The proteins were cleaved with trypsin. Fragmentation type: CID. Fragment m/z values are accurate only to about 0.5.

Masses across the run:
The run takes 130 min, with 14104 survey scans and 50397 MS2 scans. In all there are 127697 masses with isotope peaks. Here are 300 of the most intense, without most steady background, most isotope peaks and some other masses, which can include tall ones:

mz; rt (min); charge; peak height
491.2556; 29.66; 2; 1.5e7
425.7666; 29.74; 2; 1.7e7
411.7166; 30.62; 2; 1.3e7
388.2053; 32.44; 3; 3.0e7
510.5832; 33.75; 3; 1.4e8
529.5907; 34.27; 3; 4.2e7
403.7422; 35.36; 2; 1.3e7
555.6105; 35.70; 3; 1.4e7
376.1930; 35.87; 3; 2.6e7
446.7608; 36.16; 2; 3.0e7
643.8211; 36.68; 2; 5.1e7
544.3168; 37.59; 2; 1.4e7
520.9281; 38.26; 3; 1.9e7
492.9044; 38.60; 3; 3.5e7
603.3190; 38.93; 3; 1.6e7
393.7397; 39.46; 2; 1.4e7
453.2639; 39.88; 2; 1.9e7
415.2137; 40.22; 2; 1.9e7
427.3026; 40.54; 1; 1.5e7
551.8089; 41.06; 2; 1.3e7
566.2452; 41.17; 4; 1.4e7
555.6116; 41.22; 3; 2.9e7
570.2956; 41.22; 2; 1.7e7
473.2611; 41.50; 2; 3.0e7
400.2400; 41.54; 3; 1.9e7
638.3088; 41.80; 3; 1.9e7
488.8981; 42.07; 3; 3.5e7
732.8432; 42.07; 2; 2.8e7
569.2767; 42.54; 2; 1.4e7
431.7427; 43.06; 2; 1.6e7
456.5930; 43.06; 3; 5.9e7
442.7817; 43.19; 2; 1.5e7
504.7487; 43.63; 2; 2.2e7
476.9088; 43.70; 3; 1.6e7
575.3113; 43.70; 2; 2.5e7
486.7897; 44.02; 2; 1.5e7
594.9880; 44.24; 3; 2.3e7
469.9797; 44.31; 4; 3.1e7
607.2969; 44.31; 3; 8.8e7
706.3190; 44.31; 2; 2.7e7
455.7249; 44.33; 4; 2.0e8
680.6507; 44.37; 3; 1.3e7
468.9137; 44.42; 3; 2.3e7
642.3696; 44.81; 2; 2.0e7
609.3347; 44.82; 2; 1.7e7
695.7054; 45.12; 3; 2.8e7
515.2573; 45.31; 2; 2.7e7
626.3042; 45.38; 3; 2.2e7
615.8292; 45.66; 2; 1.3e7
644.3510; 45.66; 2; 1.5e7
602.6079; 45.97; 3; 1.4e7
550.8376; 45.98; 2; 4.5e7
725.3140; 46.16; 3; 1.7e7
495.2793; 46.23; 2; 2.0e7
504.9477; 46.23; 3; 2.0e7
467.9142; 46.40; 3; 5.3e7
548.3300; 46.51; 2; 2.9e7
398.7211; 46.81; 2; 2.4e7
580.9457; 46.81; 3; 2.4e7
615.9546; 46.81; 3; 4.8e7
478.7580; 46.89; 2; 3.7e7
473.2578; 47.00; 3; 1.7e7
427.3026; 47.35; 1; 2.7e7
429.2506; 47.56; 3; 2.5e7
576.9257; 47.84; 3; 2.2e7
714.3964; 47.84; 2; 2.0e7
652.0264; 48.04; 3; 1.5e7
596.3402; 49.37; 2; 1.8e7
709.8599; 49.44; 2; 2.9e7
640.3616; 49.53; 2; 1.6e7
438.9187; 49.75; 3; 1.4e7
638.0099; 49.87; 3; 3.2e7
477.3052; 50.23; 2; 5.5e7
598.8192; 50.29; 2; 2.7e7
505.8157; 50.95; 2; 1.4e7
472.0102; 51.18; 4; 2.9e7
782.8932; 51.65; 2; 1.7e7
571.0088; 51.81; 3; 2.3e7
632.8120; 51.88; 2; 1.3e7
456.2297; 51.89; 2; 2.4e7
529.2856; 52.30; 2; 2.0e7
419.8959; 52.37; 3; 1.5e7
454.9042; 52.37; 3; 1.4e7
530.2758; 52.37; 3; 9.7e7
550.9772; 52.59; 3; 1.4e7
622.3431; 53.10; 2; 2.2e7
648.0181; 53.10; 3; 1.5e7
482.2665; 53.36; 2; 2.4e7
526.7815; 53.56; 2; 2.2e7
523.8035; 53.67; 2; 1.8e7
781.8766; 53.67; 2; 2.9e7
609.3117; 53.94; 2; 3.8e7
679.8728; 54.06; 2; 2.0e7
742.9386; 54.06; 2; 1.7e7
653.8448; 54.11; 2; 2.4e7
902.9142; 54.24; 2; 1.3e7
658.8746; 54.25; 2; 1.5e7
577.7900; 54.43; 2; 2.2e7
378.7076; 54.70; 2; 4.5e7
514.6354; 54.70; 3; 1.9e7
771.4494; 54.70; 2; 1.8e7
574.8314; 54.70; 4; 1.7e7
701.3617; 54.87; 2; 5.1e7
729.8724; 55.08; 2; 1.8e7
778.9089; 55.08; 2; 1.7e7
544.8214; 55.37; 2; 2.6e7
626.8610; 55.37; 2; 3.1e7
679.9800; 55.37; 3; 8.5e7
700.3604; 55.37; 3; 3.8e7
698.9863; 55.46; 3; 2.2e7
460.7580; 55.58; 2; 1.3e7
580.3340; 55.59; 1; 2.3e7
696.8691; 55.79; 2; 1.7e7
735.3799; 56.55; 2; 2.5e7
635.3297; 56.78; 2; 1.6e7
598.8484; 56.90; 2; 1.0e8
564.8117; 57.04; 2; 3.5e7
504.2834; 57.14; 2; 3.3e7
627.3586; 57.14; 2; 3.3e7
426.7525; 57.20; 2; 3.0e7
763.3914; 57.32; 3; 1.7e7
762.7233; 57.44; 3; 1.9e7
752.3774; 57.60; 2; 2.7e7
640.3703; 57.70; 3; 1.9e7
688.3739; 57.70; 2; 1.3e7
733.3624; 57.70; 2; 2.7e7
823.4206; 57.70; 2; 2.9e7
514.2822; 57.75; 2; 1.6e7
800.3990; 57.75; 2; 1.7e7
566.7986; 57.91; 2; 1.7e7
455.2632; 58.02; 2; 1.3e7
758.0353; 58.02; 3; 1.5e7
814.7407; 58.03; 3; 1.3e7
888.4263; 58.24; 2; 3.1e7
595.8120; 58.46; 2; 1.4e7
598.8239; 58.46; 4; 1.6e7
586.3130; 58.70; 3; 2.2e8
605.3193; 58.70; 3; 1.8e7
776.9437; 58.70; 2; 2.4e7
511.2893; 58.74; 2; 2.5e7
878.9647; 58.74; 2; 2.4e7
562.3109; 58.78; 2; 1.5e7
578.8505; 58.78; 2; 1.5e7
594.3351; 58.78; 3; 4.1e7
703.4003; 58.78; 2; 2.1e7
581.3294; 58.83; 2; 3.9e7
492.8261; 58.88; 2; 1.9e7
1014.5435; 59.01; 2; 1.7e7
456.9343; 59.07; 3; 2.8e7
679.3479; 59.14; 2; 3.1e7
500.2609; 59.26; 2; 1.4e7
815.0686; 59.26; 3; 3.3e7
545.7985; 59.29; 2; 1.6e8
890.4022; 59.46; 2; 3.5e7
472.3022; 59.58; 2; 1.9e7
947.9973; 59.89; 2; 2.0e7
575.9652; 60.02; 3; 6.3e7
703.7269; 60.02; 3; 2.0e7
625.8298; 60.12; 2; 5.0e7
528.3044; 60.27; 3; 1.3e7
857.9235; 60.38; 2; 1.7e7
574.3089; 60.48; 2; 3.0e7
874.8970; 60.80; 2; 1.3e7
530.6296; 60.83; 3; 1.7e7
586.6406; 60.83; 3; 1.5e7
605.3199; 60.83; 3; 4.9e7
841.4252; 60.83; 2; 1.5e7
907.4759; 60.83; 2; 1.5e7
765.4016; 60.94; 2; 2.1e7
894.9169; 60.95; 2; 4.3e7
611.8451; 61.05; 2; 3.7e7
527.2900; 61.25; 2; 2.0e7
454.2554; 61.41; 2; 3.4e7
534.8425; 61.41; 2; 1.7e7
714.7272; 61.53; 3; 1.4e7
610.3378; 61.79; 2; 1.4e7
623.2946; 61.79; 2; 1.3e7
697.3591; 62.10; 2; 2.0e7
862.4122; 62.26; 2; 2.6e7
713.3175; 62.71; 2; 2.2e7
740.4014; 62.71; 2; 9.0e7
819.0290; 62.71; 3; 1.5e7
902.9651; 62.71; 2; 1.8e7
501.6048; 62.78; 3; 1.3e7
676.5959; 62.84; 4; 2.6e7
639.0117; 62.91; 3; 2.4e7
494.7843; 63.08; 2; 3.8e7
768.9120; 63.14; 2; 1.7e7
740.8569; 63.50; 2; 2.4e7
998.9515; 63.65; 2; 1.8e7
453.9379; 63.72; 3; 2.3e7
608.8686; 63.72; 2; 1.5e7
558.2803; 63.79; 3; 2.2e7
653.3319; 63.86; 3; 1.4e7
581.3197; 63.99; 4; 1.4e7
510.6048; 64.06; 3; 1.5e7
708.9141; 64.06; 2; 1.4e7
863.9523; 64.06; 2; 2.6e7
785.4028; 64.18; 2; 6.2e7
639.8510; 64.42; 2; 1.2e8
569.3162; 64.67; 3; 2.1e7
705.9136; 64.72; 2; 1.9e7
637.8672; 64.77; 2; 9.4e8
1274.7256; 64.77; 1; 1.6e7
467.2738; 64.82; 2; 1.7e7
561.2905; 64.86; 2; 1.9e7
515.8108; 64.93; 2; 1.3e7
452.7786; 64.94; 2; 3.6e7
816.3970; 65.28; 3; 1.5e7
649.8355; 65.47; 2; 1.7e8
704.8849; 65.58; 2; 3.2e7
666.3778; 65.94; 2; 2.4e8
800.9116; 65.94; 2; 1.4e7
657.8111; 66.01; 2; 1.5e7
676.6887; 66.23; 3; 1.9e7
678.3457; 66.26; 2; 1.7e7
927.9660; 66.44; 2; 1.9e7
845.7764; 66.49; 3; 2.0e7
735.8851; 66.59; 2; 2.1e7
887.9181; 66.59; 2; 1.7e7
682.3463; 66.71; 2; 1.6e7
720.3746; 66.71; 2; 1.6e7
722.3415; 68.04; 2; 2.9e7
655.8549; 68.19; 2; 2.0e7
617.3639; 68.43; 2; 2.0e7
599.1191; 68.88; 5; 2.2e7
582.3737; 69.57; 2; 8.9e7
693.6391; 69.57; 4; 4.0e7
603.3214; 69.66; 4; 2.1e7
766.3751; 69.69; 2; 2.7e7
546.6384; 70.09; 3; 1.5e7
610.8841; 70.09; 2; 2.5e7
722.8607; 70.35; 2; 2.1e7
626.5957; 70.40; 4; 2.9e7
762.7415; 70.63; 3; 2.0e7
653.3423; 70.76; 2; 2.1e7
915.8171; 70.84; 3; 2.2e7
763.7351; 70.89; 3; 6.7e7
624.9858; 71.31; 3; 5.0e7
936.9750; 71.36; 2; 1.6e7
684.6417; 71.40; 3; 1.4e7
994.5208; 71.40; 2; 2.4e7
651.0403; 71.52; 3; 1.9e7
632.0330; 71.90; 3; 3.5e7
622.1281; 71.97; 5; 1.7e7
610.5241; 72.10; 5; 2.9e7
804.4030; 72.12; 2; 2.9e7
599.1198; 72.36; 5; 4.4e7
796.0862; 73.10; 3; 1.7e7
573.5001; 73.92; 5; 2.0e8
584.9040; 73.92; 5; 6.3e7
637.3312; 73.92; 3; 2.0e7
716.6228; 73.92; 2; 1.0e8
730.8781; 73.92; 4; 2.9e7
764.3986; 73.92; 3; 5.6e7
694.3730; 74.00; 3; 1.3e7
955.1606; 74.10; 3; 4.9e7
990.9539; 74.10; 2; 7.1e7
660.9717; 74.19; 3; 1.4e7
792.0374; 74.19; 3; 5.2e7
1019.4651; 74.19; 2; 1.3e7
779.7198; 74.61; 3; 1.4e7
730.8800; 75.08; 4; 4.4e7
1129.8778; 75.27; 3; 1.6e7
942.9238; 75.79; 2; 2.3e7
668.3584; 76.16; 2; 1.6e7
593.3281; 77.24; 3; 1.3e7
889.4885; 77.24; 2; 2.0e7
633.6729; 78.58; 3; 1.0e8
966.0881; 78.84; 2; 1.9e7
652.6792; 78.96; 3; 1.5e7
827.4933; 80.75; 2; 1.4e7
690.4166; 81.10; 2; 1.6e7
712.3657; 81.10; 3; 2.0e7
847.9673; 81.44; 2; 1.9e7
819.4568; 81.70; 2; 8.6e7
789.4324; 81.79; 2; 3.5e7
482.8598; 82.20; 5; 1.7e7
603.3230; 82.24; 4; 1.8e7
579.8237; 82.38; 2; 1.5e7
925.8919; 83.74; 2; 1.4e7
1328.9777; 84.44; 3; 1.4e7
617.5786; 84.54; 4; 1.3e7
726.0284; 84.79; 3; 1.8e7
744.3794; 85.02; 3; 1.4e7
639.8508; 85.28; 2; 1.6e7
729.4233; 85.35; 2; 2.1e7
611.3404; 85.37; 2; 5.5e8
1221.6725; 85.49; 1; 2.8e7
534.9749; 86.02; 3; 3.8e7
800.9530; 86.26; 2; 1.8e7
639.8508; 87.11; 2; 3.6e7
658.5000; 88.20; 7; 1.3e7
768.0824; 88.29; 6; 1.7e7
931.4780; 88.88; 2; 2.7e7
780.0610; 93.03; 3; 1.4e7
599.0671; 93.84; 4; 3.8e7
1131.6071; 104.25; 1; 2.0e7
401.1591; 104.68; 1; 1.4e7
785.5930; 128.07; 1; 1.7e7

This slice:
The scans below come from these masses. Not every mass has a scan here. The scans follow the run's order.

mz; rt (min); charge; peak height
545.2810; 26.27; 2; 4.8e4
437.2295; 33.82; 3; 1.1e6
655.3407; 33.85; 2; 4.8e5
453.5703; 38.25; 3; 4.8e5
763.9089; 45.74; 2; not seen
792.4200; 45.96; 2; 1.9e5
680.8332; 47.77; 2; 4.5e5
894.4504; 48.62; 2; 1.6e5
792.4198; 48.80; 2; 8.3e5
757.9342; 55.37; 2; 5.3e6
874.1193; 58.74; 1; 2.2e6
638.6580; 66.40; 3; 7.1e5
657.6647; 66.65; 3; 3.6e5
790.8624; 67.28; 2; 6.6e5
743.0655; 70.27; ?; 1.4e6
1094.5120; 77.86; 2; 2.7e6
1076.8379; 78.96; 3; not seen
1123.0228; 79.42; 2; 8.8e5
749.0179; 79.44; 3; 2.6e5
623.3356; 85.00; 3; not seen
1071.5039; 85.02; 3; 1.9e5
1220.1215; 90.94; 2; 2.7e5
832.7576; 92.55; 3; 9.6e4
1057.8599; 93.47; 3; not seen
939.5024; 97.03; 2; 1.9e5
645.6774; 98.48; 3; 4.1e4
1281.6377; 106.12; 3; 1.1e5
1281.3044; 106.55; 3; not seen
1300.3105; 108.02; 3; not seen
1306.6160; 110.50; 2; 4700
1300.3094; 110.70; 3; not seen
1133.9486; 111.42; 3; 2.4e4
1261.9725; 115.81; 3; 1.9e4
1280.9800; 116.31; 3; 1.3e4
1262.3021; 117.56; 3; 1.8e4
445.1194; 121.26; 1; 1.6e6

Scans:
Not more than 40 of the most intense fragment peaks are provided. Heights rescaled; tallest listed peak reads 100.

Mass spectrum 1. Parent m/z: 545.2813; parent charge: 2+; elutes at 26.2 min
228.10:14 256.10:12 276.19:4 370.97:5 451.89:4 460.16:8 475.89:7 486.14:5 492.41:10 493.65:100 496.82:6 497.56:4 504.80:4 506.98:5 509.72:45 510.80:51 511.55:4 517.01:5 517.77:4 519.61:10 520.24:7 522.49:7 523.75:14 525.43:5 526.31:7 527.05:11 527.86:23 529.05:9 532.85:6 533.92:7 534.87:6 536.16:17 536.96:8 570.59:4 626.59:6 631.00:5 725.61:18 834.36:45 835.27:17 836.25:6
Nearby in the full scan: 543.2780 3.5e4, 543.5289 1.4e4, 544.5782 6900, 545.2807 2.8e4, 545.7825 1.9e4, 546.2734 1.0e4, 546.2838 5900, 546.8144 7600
Assigned peaks: nothing assigned
Assignment: no reliable match

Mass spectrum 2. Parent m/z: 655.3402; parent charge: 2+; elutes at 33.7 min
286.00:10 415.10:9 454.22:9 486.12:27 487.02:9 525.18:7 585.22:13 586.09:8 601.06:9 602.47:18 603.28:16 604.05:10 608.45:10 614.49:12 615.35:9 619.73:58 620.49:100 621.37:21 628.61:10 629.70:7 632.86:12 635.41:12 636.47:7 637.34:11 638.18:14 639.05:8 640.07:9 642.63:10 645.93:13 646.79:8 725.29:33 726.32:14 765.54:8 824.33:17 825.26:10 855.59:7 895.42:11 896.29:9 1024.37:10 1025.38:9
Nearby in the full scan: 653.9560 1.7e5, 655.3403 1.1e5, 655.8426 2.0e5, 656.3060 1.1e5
Assigned peaks:
y4: 454.22
y5: 525.18
y7: 725.29
y8: 824.33
y9: 895.42
y10: 1024.37
b2: 286.00
b3: 415.10
b4: 486.12
b5: 585.22
b6-H2O: 638.18
b4 iso1: 487.02
b6-H2O iso1: 639.05
y7 iso1: 726.32
y8 iso1: 825.26
Assignment: [+57.0215]-LDEAVAEAHLGK [60%]; LD[+57.0215]EAVAEAHLGK [10%]
Same sequence; the site is what is uncertain.

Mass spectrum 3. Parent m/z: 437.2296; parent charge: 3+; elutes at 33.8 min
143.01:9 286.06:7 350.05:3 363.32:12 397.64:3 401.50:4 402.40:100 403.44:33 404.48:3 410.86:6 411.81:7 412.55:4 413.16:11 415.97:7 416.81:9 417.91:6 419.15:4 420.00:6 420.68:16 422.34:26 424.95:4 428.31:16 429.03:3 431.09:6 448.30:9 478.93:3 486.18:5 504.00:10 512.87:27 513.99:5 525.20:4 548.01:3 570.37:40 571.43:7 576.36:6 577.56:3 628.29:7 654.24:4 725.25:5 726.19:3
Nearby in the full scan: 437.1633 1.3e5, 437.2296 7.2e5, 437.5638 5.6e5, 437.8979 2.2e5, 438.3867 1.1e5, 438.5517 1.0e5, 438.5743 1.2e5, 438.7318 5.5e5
Assigned peaks:
y5: 525.20
y6: 654.24
y7: 725.25
y7++: 363.32
y8++: 413.16
y9++: 448.30
y10++: 512.87
y11++: 570.37
b2: 286.06
b4: 486.18
y10-H2O++: 504.00
a1: 143.01
y7 iso1: 726.19
Assignment: [+57.0215]-LDEAVAEAHLGK [85%]

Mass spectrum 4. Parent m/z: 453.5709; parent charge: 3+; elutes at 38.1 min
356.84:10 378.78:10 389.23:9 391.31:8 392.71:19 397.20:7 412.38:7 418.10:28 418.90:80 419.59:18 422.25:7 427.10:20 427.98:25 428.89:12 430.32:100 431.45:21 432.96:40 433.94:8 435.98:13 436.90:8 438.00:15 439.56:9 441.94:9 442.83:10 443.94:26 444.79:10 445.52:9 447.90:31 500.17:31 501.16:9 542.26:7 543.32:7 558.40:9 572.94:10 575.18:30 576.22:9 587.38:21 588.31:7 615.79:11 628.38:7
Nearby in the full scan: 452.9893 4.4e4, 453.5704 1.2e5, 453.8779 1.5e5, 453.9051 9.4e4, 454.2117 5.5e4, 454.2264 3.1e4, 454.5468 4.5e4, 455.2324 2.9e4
Assigned peaks:
y3: 389.23
y4: 575.18
y5++: 356.84
y6++: 430.32
y9++: 587.38
b4: 500.17
b6++: 392.71
b8++: 542.26
p-H2O+++: 447.90
b4 iso1: 501.16
y4 iso1: 576.22
Assignment: [+57.0215]-KAQDFHWLTR [35%]; KAQD[+57.0215]FHWLTR [10%]; K[+57.0215]AQDFHWLTR [10%]
Same sequence; the site is what is uncertain.

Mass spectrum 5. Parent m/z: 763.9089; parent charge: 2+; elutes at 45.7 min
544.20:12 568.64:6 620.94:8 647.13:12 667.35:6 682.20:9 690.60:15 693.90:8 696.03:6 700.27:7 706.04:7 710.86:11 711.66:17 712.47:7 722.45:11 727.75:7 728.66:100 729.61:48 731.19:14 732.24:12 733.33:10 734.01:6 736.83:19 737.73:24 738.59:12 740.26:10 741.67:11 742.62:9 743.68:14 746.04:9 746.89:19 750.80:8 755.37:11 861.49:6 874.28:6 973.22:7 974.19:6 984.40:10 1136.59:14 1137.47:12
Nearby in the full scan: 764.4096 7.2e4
Assigned peaks:
y6: 731.19
y9: 1136.59
y11++: 647.13
y12++: 690.60
b6: 667.35
y9 iso1: 1137.47
Assignment: FSGVYLEKEVVEK [90%]

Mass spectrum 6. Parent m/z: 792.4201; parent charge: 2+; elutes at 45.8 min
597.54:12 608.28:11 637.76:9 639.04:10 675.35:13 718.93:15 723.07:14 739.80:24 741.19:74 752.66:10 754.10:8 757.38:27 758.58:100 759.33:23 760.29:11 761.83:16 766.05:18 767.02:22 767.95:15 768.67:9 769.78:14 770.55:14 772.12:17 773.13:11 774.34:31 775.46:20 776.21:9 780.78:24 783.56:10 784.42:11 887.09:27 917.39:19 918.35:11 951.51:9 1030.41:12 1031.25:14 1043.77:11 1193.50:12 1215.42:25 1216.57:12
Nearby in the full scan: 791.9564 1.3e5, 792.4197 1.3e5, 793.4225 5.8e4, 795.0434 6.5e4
Assigned peaks:
y7: 917.39
y8: 1030.41
y9: 1193.50
y9++: 597.54
y11++: 675.35
y12++: 718.93
p-H2O++: 783.56
y7 iso1: 918.35
Assignment: FSGVYLEKE[+57.0215]VVEK [10%]; FSGVYLEKEVVE[+57.0215]K [10%]; FSGVYLE[+57.0215]KEVVEK [10%]; FSGVYLEK[+57.0215]EVVEK [10%]
Same sequence; the site is what is uncertain.

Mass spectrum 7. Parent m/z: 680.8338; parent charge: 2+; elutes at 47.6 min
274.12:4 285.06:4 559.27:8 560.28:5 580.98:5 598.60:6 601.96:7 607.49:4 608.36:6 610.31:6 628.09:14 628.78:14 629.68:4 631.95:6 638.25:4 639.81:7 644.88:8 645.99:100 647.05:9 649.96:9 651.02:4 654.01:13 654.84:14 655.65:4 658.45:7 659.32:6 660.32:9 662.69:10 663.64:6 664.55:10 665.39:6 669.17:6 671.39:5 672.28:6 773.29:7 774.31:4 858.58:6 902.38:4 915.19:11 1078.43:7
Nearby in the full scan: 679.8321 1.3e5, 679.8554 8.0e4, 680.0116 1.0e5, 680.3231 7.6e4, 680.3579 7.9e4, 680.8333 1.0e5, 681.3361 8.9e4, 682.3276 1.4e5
Assigned peaks:
y2: 274.12
y5: 559.27
y6: 658.45
y7: 773.29
y8: 902.38
Assignment: ELSEEDVDAVVR [90%]

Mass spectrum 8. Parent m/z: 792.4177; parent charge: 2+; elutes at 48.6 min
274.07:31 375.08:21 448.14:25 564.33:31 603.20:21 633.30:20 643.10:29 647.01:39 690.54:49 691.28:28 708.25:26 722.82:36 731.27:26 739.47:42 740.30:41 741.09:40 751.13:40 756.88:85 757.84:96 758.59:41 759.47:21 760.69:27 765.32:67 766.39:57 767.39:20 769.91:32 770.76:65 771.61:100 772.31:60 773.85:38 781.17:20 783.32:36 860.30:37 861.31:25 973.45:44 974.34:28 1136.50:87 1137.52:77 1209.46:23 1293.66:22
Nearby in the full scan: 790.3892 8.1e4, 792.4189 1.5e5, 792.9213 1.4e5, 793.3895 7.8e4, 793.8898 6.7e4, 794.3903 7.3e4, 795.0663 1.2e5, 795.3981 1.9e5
Relative to scan 5, the neutral mass is about 57.02 Da heavier. The peaks in common include that scan's y6, y9, y11++ and y12++.
Assigned peaks:
y3: 375.08
y5: 603.20
y6: 731.27
y7: 860.30
y8: 973.45
y9: 1136.50
y11++: 647.01
y12++: 690.54
b4: 448.14
b10: 1209.46
b2-H2O: 274.07
p-H2O++: 783.32
y7 iso1: 861.31
y8 iso1: 974.34
y9 iso1: 1137.52
Assignment: [+57.0215]-FSGVYLEKEVVEK [85%]

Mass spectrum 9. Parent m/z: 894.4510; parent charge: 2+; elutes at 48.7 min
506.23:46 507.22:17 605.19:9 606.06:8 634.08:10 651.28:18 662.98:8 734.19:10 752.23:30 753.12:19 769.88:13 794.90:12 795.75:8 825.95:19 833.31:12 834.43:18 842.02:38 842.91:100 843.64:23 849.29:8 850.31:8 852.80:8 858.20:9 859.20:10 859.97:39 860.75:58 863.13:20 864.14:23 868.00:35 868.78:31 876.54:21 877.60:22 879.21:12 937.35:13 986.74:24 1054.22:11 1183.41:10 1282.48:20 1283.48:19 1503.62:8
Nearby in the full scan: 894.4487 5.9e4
Assigned peaks:
y4: 506.23
y5: 605.19
y6: 734.19
y7: 833.31
y14: 1503.62
b10: 1054.22
b11: 1183.41
b12: 1282.48
b9-H2O: 937.35
y14++ or b7-NH3: 752.23
y4 iso1: 507.22
b12 iso1: 1283.48
Assignment: [+57.0215]-INPDGSQSVVEVPYAR [40%]

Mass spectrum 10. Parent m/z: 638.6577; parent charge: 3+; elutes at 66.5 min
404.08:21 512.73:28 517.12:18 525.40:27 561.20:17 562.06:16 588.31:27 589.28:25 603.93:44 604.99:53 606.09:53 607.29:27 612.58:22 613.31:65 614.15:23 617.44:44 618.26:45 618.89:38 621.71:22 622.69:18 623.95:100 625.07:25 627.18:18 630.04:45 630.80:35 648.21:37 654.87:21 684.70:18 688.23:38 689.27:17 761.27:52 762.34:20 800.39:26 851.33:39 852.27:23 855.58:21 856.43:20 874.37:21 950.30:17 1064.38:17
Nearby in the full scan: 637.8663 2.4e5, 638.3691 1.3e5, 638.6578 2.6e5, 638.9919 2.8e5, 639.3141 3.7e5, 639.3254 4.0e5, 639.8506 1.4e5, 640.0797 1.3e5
Assigned peaks:
y5: 606.09
y9++: 512.73
y15++: 855.58
b12++: 654.87
y5-H2O: 588.31
Assignment: GFFIKPTVFGDVQDGMR [90%]

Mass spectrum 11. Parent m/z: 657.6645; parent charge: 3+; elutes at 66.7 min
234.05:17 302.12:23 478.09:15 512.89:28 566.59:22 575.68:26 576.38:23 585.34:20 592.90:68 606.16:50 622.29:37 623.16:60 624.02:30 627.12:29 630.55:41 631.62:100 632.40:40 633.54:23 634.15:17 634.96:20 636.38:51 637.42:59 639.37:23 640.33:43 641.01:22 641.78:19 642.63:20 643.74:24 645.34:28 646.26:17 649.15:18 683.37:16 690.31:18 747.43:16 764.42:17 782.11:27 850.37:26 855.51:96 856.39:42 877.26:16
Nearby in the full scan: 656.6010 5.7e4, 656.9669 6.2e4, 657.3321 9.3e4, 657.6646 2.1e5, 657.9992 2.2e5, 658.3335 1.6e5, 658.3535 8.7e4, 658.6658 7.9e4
Relative to scan 10, this peptide measures about 57.02 Da heavier. Shared peaks include that scan's y5, y9++ and y15++. Shifted by that mass, divided by the ion's charge: scan 10's b12++ to 683.37.
Assigned peaks:
y4: 478.09
y5: 606.16
y8: 877.26
y9++: 512.89
y14++: 782.11
y15++: 855.51
b10++: 576.38
b11++: 634.15
b12++: 683.37
a2: 234.05
b6 or b13++: 747.43
Assignment: [+57.0215]-GFFIKPTVFGDVQDGMR [70%]

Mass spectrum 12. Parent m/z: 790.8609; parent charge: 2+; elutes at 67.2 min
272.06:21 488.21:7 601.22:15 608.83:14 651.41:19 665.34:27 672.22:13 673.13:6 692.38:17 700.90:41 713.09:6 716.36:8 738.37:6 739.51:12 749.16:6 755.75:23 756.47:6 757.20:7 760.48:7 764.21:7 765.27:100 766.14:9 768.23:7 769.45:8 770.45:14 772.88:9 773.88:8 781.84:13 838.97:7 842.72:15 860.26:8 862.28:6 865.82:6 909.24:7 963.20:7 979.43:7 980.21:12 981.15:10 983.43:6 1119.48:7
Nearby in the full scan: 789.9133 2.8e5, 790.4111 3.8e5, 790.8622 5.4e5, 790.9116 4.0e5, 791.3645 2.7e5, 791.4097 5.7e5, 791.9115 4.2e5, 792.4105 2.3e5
Assigned peaks: nothing assigned
Assignment: unidentified

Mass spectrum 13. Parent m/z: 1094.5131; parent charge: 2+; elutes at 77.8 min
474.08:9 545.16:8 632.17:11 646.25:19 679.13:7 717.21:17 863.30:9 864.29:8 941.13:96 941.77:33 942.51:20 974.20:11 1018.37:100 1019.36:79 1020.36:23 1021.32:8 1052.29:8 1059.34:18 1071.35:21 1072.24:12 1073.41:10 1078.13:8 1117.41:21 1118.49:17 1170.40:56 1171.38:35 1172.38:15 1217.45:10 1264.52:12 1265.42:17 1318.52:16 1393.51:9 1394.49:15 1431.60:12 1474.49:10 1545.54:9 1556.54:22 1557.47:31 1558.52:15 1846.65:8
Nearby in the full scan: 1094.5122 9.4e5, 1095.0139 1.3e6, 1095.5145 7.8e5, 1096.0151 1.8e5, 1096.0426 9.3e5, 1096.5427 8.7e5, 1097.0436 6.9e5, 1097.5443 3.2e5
Assigned peaks:
y6: 679.13
y9: 1018.37
y10: 1117.41
y11: 1264.52
y12: 1393.51
y13: 1556.54
y17++: 941.13
b6: 632.17
b9: 1071.35
b10: 1170.40
y9 iso1: 1019.36
b9 iso1: 1072.24
y10 iso1: 1118.49
b10 iso1: 1171.38
Assignment: FC[+57.0215]PAGVYEFVPLEQGDGFR [90%]

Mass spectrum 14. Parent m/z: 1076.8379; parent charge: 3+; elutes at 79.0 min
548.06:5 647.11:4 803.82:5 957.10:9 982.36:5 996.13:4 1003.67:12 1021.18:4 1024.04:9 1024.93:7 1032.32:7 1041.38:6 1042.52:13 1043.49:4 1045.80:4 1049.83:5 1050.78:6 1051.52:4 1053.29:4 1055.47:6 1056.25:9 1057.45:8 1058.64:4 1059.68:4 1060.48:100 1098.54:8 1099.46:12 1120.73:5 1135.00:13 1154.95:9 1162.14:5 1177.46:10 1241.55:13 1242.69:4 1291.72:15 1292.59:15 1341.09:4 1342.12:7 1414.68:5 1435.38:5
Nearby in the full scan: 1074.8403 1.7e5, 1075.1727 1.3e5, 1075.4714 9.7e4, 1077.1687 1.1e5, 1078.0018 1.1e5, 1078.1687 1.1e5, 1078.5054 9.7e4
Assigned peaks:
y14++: 803.82
y18++: 1055.47
y22++: 1241.55
y23++: 1291.72
y24++: 1341.09
y25++: 1414.68
b4: 548.06
b9: 1032.32
b19++ or y19++: 1099.46
Assignment: [+57.0215]-VDEFVTGNLSFDQINQAFDLM[+15.9949]HSGDSIR [35%]

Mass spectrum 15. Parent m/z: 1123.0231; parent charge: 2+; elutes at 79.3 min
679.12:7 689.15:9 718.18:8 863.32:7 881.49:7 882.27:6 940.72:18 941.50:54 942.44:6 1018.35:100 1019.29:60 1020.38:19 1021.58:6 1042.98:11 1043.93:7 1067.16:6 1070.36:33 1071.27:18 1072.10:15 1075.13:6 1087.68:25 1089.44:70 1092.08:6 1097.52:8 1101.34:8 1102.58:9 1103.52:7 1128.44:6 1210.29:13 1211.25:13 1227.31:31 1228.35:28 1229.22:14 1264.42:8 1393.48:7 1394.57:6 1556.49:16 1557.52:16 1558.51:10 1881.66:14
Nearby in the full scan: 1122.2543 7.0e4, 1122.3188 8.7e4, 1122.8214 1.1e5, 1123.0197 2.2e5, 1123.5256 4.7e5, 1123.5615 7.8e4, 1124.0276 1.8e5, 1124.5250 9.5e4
Assigned peaks:
y6: 679.12
y9: 1018.35
y11: 1264.42
y12: 1393.48
y13: 1556.49
y17++: 940.72
b6: 689.15
b9: 1128.44
b10: 1227.31
y9 iso1: 1019.29
b10 iso1: 1228.35
y12 iso1: 1394.57
y13 iso1: 1557.52
Assignment: [+57.0215]-FC[+57.0215]PAGVYEFVPLEQGDGFR [40%]

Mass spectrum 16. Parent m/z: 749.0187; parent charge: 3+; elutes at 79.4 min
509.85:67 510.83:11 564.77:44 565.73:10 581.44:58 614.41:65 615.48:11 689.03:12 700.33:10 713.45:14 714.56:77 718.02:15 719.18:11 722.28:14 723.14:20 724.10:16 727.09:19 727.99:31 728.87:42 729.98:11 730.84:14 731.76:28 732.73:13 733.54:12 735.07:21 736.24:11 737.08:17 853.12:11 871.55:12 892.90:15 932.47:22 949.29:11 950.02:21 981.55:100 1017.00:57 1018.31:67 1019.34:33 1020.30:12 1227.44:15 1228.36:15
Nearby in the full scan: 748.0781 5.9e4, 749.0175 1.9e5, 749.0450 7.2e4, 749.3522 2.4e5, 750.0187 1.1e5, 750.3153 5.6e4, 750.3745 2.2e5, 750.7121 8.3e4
Assigned peaks:
y9: 1018.31
y9++: 509.85
y16++: 892.90
b8: 981.55
b9++: 564.77
b10: 1227.44
b10++: 614.41
b6 or y12-NH3++: 689.03
y9 iso1: 1019.34
b10 iso1: 1228.36
Assignment: [+57.0215]-FC[+57.0215]PAGVYEFVPLEQGDGFR [35%]

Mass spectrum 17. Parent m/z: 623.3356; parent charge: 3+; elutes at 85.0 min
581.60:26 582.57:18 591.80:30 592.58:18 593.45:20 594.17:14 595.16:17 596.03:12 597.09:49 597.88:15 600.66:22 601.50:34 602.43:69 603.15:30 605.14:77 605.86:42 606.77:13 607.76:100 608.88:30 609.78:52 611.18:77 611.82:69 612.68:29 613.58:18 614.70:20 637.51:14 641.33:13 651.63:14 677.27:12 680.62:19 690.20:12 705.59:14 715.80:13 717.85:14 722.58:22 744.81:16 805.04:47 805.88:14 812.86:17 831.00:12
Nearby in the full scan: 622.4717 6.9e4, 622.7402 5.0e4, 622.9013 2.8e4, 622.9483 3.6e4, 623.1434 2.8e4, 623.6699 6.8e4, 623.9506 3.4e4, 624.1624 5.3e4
Assigned peaks: nothing assigned
Assignment: none found

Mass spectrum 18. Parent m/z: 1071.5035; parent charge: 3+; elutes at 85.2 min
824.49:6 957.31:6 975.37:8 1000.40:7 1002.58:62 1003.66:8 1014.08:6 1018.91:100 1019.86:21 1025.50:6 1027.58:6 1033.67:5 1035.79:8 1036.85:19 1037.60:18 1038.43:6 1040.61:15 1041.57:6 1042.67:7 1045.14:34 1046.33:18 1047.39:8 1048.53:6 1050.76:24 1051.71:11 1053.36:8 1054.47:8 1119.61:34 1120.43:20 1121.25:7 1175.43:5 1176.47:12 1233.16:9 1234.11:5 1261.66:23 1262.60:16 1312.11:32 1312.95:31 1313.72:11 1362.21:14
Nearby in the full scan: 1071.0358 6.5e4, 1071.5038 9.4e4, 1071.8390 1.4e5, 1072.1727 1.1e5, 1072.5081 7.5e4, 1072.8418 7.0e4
Assigned peaks:
y14++: 824.49
y17++: 1002.58
y19++: 1119.61
y20++: 1176.47
y21++: 1233.16
y22++: 1261.66
y23++: 1312.11
y26+++: 1000.40
b9: 975.37
Assignment: VDEFVTGNLSFDQINQAFDLMH[+57.0215]SGDSIR [15%]; VDEFVTGNLSFDQINQAFDLM[+57.0215]HSGDSIR [5%]; VDEFVTGNLSFDQINQAFDLMHSGD[+57.0215]SIR [5%]; VDEFVTGNLSFDQINQAFD[+57.0215]LMHSGDSIR [5%]
Same sequence; the site is what is uncertain.

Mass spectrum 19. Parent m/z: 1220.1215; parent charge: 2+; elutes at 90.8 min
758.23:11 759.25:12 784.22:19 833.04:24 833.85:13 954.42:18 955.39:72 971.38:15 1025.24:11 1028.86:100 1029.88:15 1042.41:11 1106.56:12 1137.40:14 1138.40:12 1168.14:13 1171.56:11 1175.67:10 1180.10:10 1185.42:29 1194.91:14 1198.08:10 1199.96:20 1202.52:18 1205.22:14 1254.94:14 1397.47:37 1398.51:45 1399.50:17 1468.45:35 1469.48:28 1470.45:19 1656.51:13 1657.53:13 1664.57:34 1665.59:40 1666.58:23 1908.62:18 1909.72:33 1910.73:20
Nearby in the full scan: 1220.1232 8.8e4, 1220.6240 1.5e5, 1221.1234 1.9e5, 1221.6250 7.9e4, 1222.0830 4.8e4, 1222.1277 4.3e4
Assigned peaks:
y9: 1137.40
y11: 1397.47
y12: 1468.45
y13++: 784.22
y14: 1664.57
y14++: 833.04
y16: 1908.62
y16++: 955.39
y17++: 1028.86
y19++: 1106.56
b9: 971.38
b10: 1042.41
b7-NH3: 758.23
b9-NH3: 954.42
b10-NH3: 1025.24
y9 iso1: 1138.40
y12 iso1: 1469.48
y14 iso1: 1665.59
Assignment: NLGVFPFPVAPYPYQLC[+57.0215]AVMR [90%]

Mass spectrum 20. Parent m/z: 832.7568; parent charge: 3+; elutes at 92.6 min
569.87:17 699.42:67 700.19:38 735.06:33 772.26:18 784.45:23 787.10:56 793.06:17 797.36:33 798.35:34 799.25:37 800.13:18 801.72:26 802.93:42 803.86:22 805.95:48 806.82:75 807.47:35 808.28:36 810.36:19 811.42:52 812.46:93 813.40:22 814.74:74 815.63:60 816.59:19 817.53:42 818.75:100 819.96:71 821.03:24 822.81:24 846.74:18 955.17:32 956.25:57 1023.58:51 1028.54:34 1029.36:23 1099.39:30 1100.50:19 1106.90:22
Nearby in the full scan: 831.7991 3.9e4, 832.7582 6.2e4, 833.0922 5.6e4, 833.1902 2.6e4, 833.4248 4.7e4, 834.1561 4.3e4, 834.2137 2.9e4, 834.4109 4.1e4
Assigned peaks:
y11++: 699.42
y12++: 735.06
y13++: 784.45
y16++: 955.17
y19++: 1106.90
b14++: 810.36
b9 or y17++: 1028.54
Assignment: [+57.0215]-NLGVFPFPVAPYPYQLC[+57.0215]AVMR [35%]

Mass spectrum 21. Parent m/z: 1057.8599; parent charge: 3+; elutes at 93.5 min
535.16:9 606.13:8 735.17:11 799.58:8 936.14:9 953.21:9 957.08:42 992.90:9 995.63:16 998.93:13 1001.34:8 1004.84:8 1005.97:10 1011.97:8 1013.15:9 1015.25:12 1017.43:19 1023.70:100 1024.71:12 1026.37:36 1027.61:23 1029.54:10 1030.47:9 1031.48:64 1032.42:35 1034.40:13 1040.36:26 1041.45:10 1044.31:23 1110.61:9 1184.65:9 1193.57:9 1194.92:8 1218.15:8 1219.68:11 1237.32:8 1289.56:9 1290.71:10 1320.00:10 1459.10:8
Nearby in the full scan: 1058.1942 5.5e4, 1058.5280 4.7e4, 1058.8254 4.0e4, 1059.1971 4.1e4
Assigned peaks:
y4: 535.16
y5: 606.13
y6: 735.17
y9: 1034.40
y19++: 1044.31
b9: 953.21
b19++: 1005.97
y9-NH3: 1017.43
Assignment: TAYFLASQAMVDNLALQDGQEGIEAFIQK [90%]

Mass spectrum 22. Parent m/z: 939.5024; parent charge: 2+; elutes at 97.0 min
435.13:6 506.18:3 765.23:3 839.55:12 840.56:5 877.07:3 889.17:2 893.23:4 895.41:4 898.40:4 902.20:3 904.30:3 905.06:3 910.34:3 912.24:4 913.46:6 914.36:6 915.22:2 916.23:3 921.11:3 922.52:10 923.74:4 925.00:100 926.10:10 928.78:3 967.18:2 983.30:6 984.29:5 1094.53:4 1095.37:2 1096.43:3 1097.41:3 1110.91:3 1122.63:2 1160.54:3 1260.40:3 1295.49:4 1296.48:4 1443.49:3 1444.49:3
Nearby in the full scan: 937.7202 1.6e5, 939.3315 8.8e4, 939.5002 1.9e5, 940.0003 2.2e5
Assigned peaks:
y3: 435.13
y4: 506.18
y7: 912.24
y8: 983.30
y11: 1295.49
y15++: 839.55
b9: 895.41
b14: 1443.49
y8 iso1: 984.29
y11 iso1: 1296.48
b14 iso1: 1444.49
Assignment: LSPDAVAQLAFQMAFLR [99%]

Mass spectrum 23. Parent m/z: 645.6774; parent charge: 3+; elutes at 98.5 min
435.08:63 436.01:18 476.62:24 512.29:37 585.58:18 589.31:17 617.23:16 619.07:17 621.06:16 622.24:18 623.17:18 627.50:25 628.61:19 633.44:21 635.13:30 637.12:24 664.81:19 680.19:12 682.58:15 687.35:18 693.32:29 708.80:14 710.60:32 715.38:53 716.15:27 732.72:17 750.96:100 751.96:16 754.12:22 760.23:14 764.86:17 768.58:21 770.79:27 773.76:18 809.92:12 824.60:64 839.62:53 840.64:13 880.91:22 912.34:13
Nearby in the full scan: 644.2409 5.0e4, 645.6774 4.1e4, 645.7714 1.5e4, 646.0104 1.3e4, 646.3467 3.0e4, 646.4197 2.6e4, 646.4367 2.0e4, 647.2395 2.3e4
Assigned peaks:
y3: 435.08
y5: 637.12
y7: 912.34
y15++: 839.62
b9++: 476.62
b10++: 512.29
b11++: 585.58
b13++: 715.38
b14++: 750.96
b15++: 824.60
b16++: 880.91
b6-H2O: 622.24
y3 iso1: 436.01
Assignment: [+57.0215]-LSPDAVAQLAFQMAFLR [25%]; LSPD[+57.0215]AVAQLAFQMAFLR [5%]
Same sequence; the site is what is uncertain.

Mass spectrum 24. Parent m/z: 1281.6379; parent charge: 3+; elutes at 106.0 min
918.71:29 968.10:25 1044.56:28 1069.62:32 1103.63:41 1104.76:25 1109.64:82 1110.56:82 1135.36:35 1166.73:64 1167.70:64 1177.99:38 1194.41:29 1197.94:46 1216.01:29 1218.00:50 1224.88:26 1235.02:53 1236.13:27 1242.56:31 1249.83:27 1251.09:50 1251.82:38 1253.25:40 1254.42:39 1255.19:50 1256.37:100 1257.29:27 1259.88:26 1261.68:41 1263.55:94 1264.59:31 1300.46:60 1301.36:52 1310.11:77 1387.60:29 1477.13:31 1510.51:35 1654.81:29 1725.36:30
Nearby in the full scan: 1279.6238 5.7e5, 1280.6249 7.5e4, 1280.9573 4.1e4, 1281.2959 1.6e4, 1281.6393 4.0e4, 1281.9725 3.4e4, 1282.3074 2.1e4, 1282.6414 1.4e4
Assigned peaks:
y10: 1103.63
y11: 1263.55
y20++: 1109.64
y21++: 1166.73
b9: 1044.56
b12: 1300.46
b14: 1510.51
b17++: 918.71
b27++: 1477.13
b32++: 1725.36
y10 iso1: 1104.76
y11 iso1: 1264.59
b12 iso1: 1301.36
Assignment: HLC[+57.0215]DAFTAQAGQPINPNTMLNNAVC[+57.0215]NVIASLIFAR as its M+1 isotope [90%]

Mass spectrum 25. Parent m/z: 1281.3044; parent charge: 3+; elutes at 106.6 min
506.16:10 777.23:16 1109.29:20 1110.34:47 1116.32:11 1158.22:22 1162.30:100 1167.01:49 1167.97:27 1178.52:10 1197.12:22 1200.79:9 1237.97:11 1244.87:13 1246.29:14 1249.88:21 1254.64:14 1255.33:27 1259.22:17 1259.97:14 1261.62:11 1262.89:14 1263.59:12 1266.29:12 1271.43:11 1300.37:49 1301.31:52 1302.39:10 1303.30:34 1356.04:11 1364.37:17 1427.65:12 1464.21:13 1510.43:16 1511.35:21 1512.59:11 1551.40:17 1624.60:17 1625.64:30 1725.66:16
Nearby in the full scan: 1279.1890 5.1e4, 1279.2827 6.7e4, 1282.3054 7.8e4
Assigned peaks:
y4: 506.16
y7: 777.23
y11: 1263.59
y20++: 1109.29
y21++: 1167.01
y23++: 1271.43
y25++: 1364.37
y27++: 1464.21
b12: 1300.37
b14: 1510.43
b15: 1624.60
b32++: 1725.66
Assignment: HLC[+57.0215]DAFTAQAGQPINPNTMLNNAVC[+57.0215]NVIASLIFAR [90%]

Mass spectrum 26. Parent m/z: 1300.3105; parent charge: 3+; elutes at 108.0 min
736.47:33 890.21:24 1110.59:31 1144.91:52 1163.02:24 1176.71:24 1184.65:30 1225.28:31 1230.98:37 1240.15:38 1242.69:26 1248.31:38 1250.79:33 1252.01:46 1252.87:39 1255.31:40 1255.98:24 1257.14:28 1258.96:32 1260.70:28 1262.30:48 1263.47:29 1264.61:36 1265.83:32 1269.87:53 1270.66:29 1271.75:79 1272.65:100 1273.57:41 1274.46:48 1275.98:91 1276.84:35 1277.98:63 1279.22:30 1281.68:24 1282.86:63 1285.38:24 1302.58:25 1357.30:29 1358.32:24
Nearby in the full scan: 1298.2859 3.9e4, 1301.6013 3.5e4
Assigned peaks:
y23++: 1271.75
b16++: 890.21
b21++: 1176.71
Assignment: [+57.0215]-HLC[+57.0215]DAFTAQAGQPINPNTMLNNAVC[+57.0215]NVIASLIFAR [40%]

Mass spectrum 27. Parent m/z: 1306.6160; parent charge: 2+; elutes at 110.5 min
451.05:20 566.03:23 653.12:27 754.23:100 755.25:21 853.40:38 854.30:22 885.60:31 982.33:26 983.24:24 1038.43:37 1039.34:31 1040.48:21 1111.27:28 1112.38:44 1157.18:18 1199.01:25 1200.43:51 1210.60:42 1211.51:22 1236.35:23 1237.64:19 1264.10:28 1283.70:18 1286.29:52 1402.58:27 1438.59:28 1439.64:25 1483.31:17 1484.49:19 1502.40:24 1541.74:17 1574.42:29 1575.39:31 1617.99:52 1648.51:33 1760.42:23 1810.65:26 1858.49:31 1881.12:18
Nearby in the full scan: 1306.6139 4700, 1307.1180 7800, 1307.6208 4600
Assigned peaks:
y3: 451.05
y4: 566.03
y5: 653.12
y6: 754.23
y7: 853.40
y8: 982.33
y9: 1111.27
y10: 1210.60
y12: 1438.59
y20++: 1199.01
b12: 1402.58
b16: 1858.49
y6 iso1: 755.25
y7 iso1: 854.30
y10 iso1: 1211.51
y12 iso1: 1439.64
Assignment: ESWLTGEEIEDIVEEVTSDYIR [90%]

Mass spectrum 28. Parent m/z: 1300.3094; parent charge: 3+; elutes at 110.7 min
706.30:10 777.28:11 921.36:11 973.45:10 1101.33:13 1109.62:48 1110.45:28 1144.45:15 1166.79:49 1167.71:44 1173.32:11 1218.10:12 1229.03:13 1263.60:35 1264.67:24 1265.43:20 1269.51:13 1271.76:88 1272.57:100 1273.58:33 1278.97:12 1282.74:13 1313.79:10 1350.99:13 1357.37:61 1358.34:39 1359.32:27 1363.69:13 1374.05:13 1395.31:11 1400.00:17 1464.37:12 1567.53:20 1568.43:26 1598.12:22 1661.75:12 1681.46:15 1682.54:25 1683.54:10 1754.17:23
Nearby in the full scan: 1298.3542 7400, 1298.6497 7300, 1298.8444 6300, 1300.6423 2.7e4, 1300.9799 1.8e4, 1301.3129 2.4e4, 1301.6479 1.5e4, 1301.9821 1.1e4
Assigned peaks:
y6: 706.30
y7: 777.28
y11: 1263.60
y15: 1661.75
y20++: 1109.62
y21++: 1166.79
y23++: 1271.76
y26++: 1400.00
b8: 973.45
b9: 1101.33
b12: 1357.37
b14: 1567.53
b15: 1681.46
b23++: 1269.51
b32++: 1754.17
a10: 1144.45
y11 iso1: 1264.67
b12 iso1: 1358.34
Assignment: [+57.0215]-HLC[+57.0215]DAFTAQAGQPINPNTMLNNAVC[+57.0215]NVIASLIFAR [40%]

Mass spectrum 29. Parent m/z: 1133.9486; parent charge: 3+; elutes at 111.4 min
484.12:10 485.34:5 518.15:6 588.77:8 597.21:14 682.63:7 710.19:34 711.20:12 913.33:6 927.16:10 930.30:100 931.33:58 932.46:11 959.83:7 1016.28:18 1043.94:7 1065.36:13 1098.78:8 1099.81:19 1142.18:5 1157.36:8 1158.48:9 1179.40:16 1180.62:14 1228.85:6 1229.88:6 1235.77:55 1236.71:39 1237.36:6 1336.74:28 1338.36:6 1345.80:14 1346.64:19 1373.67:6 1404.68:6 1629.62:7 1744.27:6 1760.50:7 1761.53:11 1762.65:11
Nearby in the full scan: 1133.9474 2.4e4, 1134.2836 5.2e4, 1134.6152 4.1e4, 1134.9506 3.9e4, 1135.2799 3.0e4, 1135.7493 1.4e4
Assigned peaks:
y8: 930.30
y11: 1157.36
y24++: 1345.80
b4: 484.12
b5: 597.21
b6: 710.19
b18++: 1065.36
b21++: 1179.40
b22++: 1235.77
y8-NH3: 913.33
y24-H2O++: 1336.74
b6 iso1: 711.20
y8 iso1: 931.33
Assignment: [+57.0215]-ILAELLPQYLDQDLYAIVNGGIPETTELLK [35%]

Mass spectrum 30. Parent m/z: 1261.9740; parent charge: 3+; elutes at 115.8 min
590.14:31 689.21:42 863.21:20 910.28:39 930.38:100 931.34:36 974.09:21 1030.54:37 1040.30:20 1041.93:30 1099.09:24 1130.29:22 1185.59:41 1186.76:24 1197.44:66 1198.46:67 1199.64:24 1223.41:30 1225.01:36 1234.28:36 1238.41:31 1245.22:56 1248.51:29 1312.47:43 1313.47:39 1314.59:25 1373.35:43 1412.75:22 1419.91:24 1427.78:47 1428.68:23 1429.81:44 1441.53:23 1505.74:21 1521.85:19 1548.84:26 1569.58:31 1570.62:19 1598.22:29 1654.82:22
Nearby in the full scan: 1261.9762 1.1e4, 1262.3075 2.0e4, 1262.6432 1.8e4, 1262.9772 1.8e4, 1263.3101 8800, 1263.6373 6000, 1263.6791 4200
Assigned peaks:
y6: 590.14
y7: 689.21
y10: 930.38
y13: 1197.44
y14: 1312.47
y16: 1569.58
y19++: 974.09
y20++: 1030.54
y22++: 1130.29
b10: 1040.30
b26++: 1427.78
b30++: 1598.22
b31++: 1654.82
b9-NH3: 910.28
b20-H2O++: 1099.09
y29-NH3++ or y29-H2O++: 1505.74
y10 iso1: 931.34
y14 iso1: 1313.47
y16 iso1: 1570.62
Assignment: ALNALC[+57.0215]NGLIEELNQALETFEQDPAVGAIVLTGGDK [90%]

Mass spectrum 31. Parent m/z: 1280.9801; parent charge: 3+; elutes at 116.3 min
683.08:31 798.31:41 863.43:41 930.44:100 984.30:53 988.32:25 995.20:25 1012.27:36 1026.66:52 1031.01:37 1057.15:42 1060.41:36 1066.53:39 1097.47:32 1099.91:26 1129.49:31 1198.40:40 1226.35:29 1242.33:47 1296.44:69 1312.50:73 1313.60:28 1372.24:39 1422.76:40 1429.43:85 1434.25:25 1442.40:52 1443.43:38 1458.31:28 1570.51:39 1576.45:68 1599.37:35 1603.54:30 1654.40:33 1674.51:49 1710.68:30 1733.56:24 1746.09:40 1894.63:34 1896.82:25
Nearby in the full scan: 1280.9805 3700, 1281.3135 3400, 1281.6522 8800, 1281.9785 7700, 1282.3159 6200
Assigned peaks:
y10: 930.44
y14: 1312.50
y20++: 1031.01
y21++: 1066.53
y27++: 1429.43
b9: 984.30
b10: 1097.47
b11: 1226.35
b15: 1710.68
b17: 1894.63
b18++: 1012.27
b29++: 1576.45
b32++: 1733.56
y14 iso1: 1313.60
Assignment: [+57.0215]-ALNALC[+57.0215]NGLIEELNQALETFEQDPAVGAIVLTGGDK [35%]

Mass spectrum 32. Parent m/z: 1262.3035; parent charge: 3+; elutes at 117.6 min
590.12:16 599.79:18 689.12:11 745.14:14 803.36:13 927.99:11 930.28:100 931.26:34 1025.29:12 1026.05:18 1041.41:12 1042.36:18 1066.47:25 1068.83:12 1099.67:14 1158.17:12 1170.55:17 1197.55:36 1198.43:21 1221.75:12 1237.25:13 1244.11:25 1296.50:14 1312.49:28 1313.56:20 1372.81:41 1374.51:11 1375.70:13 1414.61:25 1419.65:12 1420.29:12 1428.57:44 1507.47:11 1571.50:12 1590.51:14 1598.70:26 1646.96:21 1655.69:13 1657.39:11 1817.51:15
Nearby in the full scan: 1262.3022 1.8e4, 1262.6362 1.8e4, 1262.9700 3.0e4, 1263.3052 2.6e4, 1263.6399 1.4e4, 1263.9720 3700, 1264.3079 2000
Against scan 30, this peptide measures about 0.99 Da heavier. Shared peaks include that scan's b30++, y6, y7, y10, y13 and y14.
Assigned peaks:
y6: 590.12
y7: 689.12
y10: 930.28
y13: 1197.55
y14: 1312.49
y18: 1817.51
y21++: 1066.47
y24++: 1244.11
y26++: 1372.81
y30++: 1571.50
b10: 1041.41
b11: 1170.55
b22++: 1237.25
b26++: 1428.57
b30++: 1598.70
y27-H2O++: 1420.29
b19-H2O++: 1026.05
y10 iso1: 931.26
y13 iso1: 1198.43
y14 iso1: 1313.56
Assignment: ALNALC[+57.0215]N[+0.9840]GLIEELNQALETFEQDPAVGAIVLTGGDK [60%]; ALN[+0.9840]ALC[+57.0215]NGLIEELNQALETFEQDPAVGAIVLTGGDK [15%]
Same sequence; the site is what is uncertain.

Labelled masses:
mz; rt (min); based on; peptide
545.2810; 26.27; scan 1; no label
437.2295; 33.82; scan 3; [+57.0215]-LDEAVAEAHLGK
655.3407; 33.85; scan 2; [+57.0215]-LDEAVAEAHLGK (uncertain)
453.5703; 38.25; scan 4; [+57.0215]-KAQDFHWLTR (only a guess)
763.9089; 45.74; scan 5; FSGVYLEKEVVEK
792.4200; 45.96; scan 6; FSGVYLEKE[+57.0215]VVEK (only a guess)
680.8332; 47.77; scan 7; ELSEEDVDAVVR
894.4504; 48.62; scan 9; [+57.0215]-INPDGSQSVVEVPYAR (only a guess)
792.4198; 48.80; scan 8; [+57.0215]-FSGVYLEKEVVEK
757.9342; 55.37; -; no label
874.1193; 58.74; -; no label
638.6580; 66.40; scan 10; GFFIKPTVFGDVQDGMR
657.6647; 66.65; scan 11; [+57.0215]-GFFIKPTVFGDVQDGMR (uncertain)
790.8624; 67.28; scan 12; no label
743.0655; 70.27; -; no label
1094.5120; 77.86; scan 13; FC[+57.0215]PAGVYEFVPLEQGDGFR
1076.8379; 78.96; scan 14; [+57.0215]-VDEFVTGNLSFDQINQAFDLM[+15.9949]HSGDSIR (only a guess)
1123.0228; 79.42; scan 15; [+57.0215]-FC[+57.0215]PAGVYEFVPLEQGDGFR (only a guess)
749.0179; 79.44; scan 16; [+57.0215]-FC[+57.0215]PAGVYEFVPLEQGDGFR (only a guess)
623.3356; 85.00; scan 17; no label
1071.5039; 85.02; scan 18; VDEFVTGNLSFDQINQAFDLMH[+57.0215]SGDSIR (only a guess)
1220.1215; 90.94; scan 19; NLGVFPFPVAPYPYQLC[+57.0215]AVMR
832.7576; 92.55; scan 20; [+57.0215]-NLGVFPFPVAPYPYQLC[+57.0215]AVMR (only a guess)
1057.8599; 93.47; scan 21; TAYFLASQAMVDNLALQDGQEGIEAFIQK
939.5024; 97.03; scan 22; LSPDAVAQLAFQMAFLR
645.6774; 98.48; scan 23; [+57.0215]-LSPDAVAQLAFQMAFLR (only a guess)
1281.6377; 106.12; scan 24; HLC[+57.0215]DAFTAQAGQPINPNTMLNNAVC[+57.0215]NVIASLIFAR as its M+1 isotope
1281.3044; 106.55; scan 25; HLC[+57.0215]DAFTAQAGQPINPNTMLNNAVC[+57.0215]NVIASLIFAR
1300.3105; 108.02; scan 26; [+57.0215]-HLC[+57.0215]DAFTAQAGQPINPNTMLNNAVC[+57.0215]NVIASLIFAR (only a guess)
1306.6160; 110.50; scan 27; ESWLTGEEIEDIVEEVTSDYIR
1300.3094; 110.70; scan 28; [+57.0215]-HLC[+57.0215]DAFTAQAGQPINPNTMLNNAVC[+57.0215]NVIASLIFAR (only a guess)
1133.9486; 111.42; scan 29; [+57.0215]-ILAELLPQYLDQDLYAIVNGGIPETTELLK (only a guess)
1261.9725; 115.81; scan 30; ALNALC[+57.0215]NGLIEELNQALETFEQDPAVGAIVLTGGDK
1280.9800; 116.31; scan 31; [+57.0215]-ALNALC[+57.0215]NGLIEELNQALETFEQDPAVGAIVLTGGDK (only a guess)
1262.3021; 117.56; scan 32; ALNALC[+57.0215]N[+0.9840]GLIEELNQALETFEQDPAVGAIVLTGGDK (uncertain)
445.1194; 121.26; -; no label